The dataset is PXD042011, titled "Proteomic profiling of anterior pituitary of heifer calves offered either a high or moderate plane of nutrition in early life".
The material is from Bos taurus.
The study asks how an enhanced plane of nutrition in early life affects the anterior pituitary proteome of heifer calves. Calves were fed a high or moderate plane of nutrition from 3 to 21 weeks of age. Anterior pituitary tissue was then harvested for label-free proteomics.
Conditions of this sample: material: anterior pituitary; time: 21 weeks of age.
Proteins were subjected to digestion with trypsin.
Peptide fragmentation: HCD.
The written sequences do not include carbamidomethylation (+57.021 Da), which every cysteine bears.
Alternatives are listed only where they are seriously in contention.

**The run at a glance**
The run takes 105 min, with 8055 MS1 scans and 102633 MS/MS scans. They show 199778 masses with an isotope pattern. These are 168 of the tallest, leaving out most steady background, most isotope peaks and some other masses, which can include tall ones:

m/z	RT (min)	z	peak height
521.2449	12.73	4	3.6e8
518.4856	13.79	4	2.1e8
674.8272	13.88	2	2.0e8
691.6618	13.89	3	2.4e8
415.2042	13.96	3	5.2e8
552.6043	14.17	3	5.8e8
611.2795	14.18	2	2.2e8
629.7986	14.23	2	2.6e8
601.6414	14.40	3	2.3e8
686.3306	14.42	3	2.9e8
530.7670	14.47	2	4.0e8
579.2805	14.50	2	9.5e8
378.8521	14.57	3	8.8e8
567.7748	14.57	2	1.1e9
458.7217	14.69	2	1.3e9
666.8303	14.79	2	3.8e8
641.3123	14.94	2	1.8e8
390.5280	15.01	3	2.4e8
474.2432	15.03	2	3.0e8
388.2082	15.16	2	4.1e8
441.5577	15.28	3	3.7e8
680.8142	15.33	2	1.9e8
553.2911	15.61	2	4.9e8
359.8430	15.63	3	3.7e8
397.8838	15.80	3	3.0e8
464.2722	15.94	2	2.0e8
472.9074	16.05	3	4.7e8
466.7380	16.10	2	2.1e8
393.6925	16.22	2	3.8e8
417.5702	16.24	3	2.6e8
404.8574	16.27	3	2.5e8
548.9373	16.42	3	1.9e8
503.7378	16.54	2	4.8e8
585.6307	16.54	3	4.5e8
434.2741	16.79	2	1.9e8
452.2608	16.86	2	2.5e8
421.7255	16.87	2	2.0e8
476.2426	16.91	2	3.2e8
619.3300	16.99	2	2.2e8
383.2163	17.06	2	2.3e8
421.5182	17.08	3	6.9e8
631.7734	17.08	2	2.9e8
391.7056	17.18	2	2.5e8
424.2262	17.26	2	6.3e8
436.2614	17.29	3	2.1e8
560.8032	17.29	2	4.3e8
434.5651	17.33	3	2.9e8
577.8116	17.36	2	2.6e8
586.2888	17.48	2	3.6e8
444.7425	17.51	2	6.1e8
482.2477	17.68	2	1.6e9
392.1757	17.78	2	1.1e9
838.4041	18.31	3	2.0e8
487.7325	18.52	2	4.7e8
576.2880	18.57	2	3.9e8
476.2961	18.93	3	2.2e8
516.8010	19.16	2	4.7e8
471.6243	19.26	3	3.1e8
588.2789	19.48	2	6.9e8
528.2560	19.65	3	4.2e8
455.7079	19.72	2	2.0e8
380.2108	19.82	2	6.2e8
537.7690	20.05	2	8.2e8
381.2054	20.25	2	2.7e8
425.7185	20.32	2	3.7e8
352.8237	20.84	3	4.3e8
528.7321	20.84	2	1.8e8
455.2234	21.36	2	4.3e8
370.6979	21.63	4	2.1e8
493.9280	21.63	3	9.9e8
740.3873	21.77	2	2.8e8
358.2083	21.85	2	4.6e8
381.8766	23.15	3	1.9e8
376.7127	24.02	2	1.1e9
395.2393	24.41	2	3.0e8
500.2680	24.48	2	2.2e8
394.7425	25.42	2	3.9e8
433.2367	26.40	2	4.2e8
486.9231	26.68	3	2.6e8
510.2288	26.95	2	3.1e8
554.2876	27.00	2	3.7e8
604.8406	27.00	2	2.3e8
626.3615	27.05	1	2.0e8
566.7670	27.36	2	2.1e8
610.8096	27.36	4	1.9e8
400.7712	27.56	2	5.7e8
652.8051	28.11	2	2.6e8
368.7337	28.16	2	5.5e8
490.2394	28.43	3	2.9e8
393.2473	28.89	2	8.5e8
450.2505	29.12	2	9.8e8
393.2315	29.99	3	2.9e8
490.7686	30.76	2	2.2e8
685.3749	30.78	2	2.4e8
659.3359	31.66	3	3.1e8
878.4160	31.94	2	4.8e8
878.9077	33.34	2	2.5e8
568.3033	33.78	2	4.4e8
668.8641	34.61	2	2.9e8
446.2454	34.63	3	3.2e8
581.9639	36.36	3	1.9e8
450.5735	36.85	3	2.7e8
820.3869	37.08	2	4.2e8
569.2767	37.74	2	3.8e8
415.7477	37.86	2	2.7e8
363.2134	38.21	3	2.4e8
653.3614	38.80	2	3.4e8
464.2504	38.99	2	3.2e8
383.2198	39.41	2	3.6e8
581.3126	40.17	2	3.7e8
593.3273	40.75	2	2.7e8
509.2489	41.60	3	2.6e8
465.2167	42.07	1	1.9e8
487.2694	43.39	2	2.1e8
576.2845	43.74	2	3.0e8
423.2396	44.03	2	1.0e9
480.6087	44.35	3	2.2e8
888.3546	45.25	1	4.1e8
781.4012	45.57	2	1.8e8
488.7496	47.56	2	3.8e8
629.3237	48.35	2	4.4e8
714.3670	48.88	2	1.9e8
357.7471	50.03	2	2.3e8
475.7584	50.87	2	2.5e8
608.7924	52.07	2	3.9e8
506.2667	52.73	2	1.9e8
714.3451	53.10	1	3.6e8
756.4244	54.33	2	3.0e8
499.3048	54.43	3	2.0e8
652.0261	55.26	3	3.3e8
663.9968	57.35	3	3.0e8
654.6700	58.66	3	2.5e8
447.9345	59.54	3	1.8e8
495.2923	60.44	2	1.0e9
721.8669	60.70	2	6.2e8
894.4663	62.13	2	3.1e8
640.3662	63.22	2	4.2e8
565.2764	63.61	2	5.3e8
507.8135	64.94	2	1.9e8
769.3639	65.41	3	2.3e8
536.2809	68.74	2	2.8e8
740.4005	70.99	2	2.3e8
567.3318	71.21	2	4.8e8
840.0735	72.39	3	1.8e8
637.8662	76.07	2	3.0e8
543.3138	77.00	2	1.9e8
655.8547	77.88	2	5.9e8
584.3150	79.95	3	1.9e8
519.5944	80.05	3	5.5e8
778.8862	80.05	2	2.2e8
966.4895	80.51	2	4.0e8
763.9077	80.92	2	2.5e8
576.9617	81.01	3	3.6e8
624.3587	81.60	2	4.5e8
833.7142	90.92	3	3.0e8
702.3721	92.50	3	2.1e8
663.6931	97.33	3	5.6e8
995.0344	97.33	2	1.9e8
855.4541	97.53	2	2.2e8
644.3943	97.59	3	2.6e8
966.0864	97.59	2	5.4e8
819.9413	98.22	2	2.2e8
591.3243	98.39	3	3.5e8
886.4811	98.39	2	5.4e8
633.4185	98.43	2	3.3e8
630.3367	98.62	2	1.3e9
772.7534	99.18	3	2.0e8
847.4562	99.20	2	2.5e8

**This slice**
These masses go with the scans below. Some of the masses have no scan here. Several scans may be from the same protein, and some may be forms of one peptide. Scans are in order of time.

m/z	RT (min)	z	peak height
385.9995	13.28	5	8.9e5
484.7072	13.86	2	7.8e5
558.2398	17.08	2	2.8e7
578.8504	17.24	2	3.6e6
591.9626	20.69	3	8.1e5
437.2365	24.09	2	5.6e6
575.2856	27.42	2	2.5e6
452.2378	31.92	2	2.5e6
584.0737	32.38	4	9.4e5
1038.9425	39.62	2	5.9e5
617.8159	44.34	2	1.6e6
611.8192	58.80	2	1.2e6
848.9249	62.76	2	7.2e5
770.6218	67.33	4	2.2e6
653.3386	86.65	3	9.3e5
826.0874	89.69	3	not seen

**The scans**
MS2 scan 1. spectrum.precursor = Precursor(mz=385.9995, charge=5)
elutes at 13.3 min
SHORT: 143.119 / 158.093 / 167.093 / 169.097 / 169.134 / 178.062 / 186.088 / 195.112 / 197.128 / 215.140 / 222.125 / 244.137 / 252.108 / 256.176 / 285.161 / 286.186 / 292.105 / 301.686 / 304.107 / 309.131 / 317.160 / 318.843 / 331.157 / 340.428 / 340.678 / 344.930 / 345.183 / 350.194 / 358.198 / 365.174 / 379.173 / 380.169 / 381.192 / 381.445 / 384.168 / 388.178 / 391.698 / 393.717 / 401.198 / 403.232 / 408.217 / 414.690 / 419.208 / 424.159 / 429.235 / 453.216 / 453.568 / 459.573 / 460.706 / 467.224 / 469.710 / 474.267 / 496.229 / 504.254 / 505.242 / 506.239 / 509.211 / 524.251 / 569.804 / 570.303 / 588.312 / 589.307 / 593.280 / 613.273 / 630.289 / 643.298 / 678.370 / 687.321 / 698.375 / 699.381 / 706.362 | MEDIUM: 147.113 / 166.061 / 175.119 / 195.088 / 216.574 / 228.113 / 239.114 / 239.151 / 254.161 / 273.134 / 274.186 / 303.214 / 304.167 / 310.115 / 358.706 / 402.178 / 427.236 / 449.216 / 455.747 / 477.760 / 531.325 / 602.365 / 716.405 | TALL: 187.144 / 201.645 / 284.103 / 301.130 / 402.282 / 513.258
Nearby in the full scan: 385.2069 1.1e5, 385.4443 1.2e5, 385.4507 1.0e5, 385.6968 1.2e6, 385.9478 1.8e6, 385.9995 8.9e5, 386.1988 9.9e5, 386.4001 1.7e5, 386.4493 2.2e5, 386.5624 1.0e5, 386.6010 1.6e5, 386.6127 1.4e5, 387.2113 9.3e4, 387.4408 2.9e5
Peak assignments:
477.760,y9^2+
304.167,y2
254.161,b2
175.119,y1
429.235,y8^2+
706.362,b6
158.093,y1-NH3
318.843,y9^3+
358.198,y6^2+
678.370,a6
593.280,b5
393.717,y7^2+
Call: RPHDSLHEPAAPSRAER
Confidence: 90%
Could also be: none
Another precursor seems to contribute: YHTINGHNAEVRK, 4+, precursor 385.45. Ions: y1 147.113, b2 301.130, y2 303.214, b3 402.178, y3 402.282, y4 531.325, y5 602.365, y6 716.405

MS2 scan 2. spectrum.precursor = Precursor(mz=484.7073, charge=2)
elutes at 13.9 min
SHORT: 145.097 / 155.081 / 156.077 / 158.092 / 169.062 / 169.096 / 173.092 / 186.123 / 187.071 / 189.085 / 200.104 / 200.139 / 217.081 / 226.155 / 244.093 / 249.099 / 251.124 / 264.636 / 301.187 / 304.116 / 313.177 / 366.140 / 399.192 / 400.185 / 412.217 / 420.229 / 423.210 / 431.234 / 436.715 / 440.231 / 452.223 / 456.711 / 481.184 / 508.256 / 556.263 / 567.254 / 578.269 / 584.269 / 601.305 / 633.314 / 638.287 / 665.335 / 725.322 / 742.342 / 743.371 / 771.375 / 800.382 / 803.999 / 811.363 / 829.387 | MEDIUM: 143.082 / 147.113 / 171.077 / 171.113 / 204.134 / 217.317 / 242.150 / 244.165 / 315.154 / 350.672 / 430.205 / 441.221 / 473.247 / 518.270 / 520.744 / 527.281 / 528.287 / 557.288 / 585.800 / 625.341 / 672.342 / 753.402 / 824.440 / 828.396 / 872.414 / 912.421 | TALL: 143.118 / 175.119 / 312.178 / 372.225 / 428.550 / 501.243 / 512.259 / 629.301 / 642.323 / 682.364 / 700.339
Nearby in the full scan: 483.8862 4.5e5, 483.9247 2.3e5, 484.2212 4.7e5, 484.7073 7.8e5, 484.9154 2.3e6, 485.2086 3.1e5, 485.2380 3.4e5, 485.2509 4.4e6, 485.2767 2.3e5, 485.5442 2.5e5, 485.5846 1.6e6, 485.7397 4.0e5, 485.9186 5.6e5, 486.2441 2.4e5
Peak assignments:
175.119,y1
567.254,y4
158.092,y1-NH3
169.062,b2-H2O
638.287,y5
452.223,y3
725.322,y6
244.093,b3
187.071,b2
Call: (+42.01)-SGGSADYNR
Confidence: 90%
Could also be: none
Another precursor seems to contribute: RSEGAQAAGLAEHR, 3+, precursor 484.92. Ions: y2 312.178, b4 430.205, y3 441.221, b5 501.243, y4 512.259, y5 625.341, b6 629.301, y6 682.364, b7 700.339, y7 753.402, b8 771.375, y8 824.440, b9 828.396

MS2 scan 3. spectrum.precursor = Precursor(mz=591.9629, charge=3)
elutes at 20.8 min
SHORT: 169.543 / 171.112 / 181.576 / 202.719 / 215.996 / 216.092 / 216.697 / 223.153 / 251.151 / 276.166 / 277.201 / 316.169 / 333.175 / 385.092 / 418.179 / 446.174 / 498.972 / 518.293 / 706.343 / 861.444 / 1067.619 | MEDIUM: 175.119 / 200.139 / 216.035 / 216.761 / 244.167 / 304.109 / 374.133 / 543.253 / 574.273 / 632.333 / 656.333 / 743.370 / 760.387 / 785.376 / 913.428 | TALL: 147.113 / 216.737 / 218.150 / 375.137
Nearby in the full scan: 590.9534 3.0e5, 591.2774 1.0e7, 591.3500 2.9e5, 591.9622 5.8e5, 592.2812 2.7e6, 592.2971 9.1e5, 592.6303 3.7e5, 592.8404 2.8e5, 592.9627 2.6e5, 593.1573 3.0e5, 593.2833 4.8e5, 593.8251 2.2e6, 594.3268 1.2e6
Peak assignments:
632.333,y5
656.333,b5
913.428,b7
785.376,b6
543.253,b4
743.370,y6-NH3
760.387,y6
175.119,y1
861.444,y7
276.166,y2
518.293,y4
Call: ERQELEQTQNELTR
Confidence: 99%
Could also be: none

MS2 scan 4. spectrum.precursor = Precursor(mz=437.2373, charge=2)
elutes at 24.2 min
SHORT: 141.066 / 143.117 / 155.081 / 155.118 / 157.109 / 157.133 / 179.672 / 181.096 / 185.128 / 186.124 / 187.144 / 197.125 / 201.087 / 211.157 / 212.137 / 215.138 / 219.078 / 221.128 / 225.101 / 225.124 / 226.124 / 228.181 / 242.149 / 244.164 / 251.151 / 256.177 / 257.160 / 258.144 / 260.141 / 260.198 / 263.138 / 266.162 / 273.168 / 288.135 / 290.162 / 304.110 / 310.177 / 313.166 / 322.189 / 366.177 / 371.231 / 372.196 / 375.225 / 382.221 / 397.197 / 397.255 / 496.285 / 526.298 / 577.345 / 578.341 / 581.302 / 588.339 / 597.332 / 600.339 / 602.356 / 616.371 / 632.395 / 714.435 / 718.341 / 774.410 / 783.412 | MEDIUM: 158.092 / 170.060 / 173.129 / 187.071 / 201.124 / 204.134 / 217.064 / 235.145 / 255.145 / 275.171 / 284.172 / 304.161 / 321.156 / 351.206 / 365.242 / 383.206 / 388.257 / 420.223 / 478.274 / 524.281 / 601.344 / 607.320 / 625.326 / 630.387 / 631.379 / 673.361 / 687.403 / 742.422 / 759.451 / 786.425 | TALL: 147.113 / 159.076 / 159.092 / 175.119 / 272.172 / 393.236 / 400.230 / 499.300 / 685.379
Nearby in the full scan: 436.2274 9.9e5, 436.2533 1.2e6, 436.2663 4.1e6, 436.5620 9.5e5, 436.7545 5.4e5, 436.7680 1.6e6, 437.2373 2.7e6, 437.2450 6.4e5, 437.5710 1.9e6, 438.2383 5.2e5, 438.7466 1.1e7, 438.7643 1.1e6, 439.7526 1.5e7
Peak assignments:
159.076,a2
147.113,y1
687.403,y7
275.171,y3
388.257,y4
187.071,b2
201.124,y2-NH3
581.302,b6-H2O
258.144,y3-NH3
616.371,y6
244.164,y5^2+
257.160,y3-H2O
371.231,y4-NH3
Call: DAAEVLGAK
Confidence: 90%
Could also be: none

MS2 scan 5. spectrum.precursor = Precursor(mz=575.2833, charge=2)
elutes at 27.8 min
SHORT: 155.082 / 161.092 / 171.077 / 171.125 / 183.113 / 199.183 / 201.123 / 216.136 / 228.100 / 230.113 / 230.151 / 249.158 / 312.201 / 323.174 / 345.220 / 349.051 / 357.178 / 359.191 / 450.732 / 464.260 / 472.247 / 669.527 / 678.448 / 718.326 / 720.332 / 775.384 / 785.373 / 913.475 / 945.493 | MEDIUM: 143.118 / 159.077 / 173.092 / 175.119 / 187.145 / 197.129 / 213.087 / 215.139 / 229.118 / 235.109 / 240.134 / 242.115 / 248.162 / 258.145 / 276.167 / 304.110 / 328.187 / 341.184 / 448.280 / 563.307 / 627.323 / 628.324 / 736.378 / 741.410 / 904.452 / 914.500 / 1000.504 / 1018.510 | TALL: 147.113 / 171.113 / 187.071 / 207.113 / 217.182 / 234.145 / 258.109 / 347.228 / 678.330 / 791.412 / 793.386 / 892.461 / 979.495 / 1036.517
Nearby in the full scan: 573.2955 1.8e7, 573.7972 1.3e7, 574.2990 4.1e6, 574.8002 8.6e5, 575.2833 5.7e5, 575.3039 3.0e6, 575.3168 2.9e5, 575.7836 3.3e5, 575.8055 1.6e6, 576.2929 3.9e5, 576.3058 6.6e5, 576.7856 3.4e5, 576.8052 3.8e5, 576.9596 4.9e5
Peak assignments:
793.386,y7
258.109,b3
892.461,y8
187.071,b2
175.119,y1
276.167,y2
159.077,a2
736.378,y6
230.113,a3
775.384,y7-H2O
357.178,b4
945.493,y9-H2O
Call: DAAVGMVTETR
Confidence: 99%
Could also be: none
Another precursor seems to contribute: IGSTIDDTISK, 2+, precursor 575.30. Ions: y1 147.113, b2 171.113, y2 234.145, b3 258.145, y3 347.228, b4 359.191, y4 448.280, y5 563.307, y6 678.330, y7 791.412, y9 979.495, y10 1036.517

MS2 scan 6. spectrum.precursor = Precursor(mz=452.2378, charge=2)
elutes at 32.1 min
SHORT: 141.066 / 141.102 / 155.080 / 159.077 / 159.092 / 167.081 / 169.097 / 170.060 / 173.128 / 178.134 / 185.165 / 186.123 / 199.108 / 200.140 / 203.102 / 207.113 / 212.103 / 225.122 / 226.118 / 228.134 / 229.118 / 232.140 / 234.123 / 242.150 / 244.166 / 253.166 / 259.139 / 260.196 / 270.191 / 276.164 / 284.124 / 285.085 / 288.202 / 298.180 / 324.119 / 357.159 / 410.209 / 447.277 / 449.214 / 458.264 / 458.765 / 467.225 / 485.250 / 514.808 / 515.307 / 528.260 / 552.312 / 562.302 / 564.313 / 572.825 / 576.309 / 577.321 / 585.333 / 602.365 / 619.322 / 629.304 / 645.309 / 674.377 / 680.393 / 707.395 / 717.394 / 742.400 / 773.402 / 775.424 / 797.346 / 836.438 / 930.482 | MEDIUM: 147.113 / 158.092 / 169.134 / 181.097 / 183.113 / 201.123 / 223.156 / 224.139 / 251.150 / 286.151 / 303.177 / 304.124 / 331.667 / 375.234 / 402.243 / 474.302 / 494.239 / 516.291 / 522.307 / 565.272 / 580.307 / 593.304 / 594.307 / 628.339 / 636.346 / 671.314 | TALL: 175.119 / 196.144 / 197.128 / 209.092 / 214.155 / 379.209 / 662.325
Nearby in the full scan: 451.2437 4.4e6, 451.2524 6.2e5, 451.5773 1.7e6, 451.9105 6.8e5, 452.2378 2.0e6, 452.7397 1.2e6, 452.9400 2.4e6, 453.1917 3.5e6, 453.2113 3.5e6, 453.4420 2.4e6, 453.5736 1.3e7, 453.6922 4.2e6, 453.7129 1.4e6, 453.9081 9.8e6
Peak assignments:
662.325,y6
214.155,a2
175.119,y1
379.209,y3
565.272,y5
331.667,y6^2+
224.139,b2-H2O
494.239,y4
158.092,y1-NH3
242.150,b2
284.124,internal-PAD
232.140,y2
225.122,b2-NH3
Call: QLPADFGR
Confidence: 99%
Could also be: none

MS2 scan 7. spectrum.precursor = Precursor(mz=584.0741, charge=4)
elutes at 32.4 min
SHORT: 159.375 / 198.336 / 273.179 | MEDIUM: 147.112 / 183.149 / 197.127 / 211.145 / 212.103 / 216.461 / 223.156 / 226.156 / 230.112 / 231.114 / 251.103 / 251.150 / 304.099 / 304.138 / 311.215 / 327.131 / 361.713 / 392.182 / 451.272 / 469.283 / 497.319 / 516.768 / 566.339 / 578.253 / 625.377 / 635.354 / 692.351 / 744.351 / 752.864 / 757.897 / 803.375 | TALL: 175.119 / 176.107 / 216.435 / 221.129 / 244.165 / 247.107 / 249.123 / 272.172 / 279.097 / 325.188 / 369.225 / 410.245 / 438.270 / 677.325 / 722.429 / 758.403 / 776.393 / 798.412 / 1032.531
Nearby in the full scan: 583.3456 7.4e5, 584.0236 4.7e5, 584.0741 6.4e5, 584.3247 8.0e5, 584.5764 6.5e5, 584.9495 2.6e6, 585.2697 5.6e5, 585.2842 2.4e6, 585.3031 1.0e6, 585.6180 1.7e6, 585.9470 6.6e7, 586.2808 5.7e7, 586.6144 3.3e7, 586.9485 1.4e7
Peak assignments:
272.172,y2
369.225,y3
1032.531,y18^2+
410.245,y7^2+
175.119,y1
722.429,y6
497.319,y4
757.897,b13^2+
625.377,y5
361.713,y6^2+
Call: RIIASLADRPYEEPPQKPPR
Confidence: 90%
Could also be: none

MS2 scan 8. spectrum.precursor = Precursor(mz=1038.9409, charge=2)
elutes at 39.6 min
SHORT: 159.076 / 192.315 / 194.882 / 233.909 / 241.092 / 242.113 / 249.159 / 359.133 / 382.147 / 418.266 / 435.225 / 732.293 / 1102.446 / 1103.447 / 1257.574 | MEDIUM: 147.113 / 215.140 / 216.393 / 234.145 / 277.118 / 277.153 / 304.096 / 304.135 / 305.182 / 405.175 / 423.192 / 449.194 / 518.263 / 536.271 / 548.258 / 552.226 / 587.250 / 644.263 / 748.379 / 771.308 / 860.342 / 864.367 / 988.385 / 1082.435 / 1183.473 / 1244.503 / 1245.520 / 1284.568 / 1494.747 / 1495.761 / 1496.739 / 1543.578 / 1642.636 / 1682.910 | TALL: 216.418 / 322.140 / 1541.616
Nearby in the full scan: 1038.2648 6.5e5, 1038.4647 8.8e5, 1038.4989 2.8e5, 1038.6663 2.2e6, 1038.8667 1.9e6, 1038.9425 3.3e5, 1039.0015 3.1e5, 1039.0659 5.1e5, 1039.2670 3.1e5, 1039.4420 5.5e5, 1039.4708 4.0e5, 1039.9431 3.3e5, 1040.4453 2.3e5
Peak assignments:
1541.616,y13
322.140,b3
536.271,b5
1642.636,y14
1183.473,y10
518.263,b5-H2O
304.135,b3-H2O
771.308,y13^2+
1082.435,y9
449.194,y3
548.258,y4
864.367,y7
159.076,b2
435.225,b4
Call: SAYITPCTTSMSNDVCNR
Confidence: 99%
Could also be: none

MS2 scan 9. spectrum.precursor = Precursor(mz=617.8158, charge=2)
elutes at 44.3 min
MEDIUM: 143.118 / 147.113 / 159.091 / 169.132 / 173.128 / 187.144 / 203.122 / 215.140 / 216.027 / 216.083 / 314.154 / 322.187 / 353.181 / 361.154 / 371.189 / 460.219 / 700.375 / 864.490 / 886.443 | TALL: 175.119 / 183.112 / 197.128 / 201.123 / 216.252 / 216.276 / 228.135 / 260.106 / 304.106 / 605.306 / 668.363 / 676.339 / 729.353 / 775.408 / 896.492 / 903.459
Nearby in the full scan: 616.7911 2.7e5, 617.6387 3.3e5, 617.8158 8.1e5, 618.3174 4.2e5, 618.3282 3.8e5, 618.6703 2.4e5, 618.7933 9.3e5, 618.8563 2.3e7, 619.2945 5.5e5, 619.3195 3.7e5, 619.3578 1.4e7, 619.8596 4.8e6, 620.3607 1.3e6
Peak assignments:
676.339,y6
605.306,y5
775.408,y7
201.123,b2
903.459,y8
175.119,y1
183.112,b2-H2O
322.187,y2
173.128,a2
314.154,b3-H2O
460.219,b4
361.154,internal-TMQ
886.443,y8-NH3
Call: VTMQVAPGEFR
Confidence: 99%
Could also be: none

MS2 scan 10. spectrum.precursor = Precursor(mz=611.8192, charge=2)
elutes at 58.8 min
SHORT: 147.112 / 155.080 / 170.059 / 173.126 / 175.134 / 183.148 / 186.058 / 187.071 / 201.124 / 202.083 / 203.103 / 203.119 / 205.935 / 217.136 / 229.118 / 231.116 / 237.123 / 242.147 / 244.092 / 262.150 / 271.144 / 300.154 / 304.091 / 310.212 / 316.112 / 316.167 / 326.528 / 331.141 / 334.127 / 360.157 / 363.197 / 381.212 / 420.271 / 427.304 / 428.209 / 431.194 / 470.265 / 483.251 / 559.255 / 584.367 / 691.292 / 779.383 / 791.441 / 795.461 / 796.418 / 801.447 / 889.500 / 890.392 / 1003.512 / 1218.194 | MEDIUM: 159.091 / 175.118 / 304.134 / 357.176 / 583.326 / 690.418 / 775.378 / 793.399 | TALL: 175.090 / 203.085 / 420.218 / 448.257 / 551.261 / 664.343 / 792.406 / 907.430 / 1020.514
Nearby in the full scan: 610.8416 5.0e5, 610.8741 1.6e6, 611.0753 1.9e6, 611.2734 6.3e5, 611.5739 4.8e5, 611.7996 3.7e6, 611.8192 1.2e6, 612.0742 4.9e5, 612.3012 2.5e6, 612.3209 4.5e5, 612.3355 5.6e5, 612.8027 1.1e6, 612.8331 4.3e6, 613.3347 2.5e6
Peak assignments:
175.090,a2
203.085,b2
690.418,y6
381.212,y3
147.112,y1
889.500,y8
334.127,b3
331.141,internal-MAQ
363.197,y3-H2O
310.212,internal-PLV
801.447,y7-NH3
316.112,b3-H2O
1003.512,y9-NH3
Call: AMMAQPLVFSK
Confidence: 30%
Could also be: none
Another precursor seems to contribute: AMLDQLMGTSR, 2+, precursor 611.80. Ions: y1 175.118, y2 262.150, b3 316.167, y4 420.218, b4 431.194, y5 551.261, b5 559.255, y6 664.343, y7 792.406, y8 907.430, y9 1020.514

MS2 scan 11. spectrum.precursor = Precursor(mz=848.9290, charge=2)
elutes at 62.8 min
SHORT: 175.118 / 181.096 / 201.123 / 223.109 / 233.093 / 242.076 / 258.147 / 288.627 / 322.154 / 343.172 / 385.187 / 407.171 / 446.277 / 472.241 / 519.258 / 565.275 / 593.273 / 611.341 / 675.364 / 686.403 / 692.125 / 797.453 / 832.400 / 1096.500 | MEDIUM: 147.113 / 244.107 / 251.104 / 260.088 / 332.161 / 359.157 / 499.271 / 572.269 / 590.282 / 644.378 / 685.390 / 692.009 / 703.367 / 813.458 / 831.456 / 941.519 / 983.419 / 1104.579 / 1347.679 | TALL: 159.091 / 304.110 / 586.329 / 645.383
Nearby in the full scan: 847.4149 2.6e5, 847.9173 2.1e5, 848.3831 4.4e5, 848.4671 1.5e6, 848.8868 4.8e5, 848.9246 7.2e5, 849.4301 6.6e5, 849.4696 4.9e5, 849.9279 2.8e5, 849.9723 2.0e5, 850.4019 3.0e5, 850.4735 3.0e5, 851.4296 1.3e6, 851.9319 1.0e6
Peak assignments:
586.329,y6
159.091,Imm-W
1104.579,y10
941.519,y9
685.390,y7
813.458,y8
1347.679,y12
251.104,b2
332.161,b3-H2O
244.107,internal-GW
593.273,b5
233.093,b2-H2O
565.275,a5
175.118,y1
407.171,internal-GWY
258.147,internal-SGL
223.109,a2
519.258,internal-YQQV
Call: YSVGWYQQVPGSGLR
Confidence: 99%
Could also be: none

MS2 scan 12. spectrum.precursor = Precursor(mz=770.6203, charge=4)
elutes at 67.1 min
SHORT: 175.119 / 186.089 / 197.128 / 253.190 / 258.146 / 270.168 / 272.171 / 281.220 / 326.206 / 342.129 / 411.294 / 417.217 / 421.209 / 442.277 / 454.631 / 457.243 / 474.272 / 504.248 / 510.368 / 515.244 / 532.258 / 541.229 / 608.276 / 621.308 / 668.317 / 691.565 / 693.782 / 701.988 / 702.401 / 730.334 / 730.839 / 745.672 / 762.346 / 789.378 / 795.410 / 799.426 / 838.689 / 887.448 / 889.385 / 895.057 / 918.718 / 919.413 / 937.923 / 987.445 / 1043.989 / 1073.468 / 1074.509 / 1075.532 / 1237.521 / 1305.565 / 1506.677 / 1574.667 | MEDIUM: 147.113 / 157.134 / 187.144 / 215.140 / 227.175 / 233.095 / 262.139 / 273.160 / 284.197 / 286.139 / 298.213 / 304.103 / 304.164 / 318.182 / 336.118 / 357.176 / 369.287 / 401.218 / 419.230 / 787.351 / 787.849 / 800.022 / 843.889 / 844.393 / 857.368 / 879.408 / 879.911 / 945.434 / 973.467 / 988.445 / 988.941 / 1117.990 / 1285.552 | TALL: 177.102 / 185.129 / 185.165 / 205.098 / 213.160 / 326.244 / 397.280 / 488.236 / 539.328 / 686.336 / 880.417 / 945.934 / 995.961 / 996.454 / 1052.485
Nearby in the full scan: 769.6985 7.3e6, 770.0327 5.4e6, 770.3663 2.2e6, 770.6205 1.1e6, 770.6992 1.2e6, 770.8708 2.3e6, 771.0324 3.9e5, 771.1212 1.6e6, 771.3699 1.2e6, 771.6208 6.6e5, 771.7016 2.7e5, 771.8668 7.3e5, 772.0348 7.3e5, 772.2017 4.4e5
Peak assignments:
185.165,a2
213.160,b2
326.244,b3
397.280,b4
1052.485,y19^2+
298.213,internal-ILA
336.118,internal-GDY
857.368,y23^3+
147.113,y1
988.941,y17^2+ isotope
369.287,a4
286.139,internal-LGD
1285.552,y23^2+
988.445,y17^2+
357.176,internal-ALGD
1117.990,y20^2+
800.022,y21^3+
887.448,y7-NH3
895.057,y24^3+
411.294,internal-ILAL
789.378,y14^2+
258.146,y2-NH3
937.923,y16^2+
701.988,y19^3+
510.368,b5
745.672,y20^3+
Call: VILALGDYMGATCHACIGGTNVRNEMQK
Confidence: 90%
Could also be: none
Another precursor seems to contribute: GFITMALNSCHTSSLPTPEDK, 3+, precursor 769.37. Ions: b2 205.098, y2 262.139, b3 318.182, b4 419.230, y4 488.236, b6 621.308, y6 686.336

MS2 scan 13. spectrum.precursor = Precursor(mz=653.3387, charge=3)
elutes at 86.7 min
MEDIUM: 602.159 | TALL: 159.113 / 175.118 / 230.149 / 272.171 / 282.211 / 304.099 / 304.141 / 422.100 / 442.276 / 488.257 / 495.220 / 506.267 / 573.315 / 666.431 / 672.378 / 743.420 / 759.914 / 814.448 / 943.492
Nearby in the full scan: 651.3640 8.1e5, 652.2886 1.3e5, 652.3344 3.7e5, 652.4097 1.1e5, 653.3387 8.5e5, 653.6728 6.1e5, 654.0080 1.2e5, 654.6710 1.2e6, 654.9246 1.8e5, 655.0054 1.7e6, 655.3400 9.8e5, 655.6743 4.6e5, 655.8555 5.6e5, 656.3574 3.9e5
Peak assignments:
573.315,y5
943.492,y9
159.113,a2
672.378,y6
272.171,y2
442.276,y4
175.118,y1
743.420,y7
814.448,y8
Call: SVNTEAVSQVEAAVMAVPR
Confidence: 90%
Could also be: none

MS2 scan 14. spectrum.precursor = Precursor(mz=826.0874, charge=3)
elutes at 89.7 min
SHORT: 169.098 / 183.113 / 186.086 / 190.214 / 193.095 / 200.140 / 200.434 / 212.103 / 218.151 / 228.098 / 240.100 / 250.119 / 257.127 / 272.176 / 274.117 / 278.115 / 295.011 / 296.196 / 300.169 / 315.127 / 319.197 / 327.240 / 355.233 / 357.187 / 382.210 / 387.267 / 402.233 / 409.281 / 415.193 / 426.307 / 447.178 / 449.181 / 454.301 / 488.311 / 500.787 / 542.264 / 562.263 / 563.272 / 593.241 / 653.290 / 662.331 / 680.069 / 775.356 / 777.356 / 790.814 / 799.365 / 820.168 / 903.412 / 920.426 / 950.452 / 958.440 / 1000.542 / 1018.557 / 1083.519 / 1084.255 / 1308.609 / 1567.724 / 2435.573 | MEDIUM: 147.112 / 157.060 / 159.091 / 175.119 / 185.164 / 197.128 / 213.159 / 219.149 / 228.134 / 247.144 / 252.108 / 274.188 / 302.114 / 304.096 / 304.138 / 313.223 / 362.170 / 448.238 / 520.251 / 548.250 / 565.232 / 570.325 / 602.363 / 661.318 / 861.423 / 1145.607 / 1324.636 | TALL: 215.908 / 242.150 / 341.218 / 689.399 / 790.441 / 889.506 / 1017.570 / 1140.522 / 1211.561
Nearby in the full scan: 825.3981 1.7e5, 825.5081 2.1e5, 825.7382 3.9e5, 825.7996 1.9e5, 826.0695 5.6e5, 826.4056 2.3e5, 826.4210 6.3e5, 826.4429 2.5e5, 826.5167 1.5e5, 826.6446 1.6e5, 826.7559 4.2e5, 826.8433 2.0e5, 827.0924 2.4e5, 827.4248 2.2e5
Peak assignments:
790.441,y7
889.506,y8
1017.570,y9
689.399,y6
159.091,Imm-W
175.119,y1
362.170,b3
219.149,a2
520.251,a4
247.144,b2
548.250,b4
274.188,y2
1145.607,y10
861.423,b7
602.363,y5
562.263,internal-FDWI
1000.542,y9-NH3
387.267,y3
449.181,internal-FDW
488.311,y4
958.440,b8-NH3
315.127,internal-EAN
Call: VFDWIEANLNEQQVTSNTLVR
Confidence: 99%
Could also be: none

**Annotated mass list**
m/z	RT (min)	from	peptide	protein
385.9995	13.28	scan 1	RPHDSLHEPAAPSRAER	ANKS1A
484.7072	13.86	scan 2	(+42.01)-SGGSADYNR	EIF4A2
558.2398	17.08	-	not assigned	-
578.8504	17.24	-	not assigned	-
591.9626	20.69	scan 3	ERQELEQTQNELTR	KIF3B
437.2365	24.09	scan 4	DAAEVLGAK	KIF3B
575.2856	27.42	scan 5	DAAVGMVTETR	KANK1
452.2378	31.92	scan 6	QLPADFGR	LRRC59
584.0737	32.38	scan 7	RIIASLADRPYEEPPQKPPR	ANKS1A
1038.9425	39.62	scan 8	SAYITPCTTSMSNDVCNR	GFRA1
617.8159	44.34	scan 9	VTMQVAPGEFR	KANK1
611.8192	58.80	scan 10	AMMAQPLVFSK (only a guess)	KANK1, if the peptide is right
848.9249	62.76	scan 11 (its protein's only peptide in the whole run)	YSVGWYQQVPGSGLR	Ig lamda chain variable region (A0A6B9SEF7) (rests on one peptide)
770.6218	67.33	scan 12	VILALGDYMGATCHACIGGTNVRNEMQK	EIF4A2
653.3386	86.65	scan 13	SVNTEAVSQVEAAVMAVPR	KANK1
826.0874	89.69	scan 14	VFDWIEANLNEQQVTSNTLVR	EIF4G1

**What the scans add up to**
- Scans 1 and 7: 2 peptides of Ankyrin repeat and SAM domain-containing protein 1A (ANKS1A, A0A3Q1MSQ6). These scans cover residues 849-868 and 908-924 of its 1192 residues.
- Scans 2 and 12: 2 peptides of Eukaryotic initiation factor 4A-II (EIF4A2, Q3SZ65). These scans cover residues 2-10 and 120-147 of its 407 residues.
- Scans 3 and 4: 2 peptides of Kinesin-like protein (KIF3B, F1N020). These scans cover residues 454-462 and 561-574 of its 743 residues.
- Scans 5, 9 and 13: 3 peptides of KN motif and ankyrin repeat domains 1 (KANK1, F1N1B8). These scans cover residues 170-180, 429-439 and 654-672 of its 1355 residues. Scan 10 may belong here too.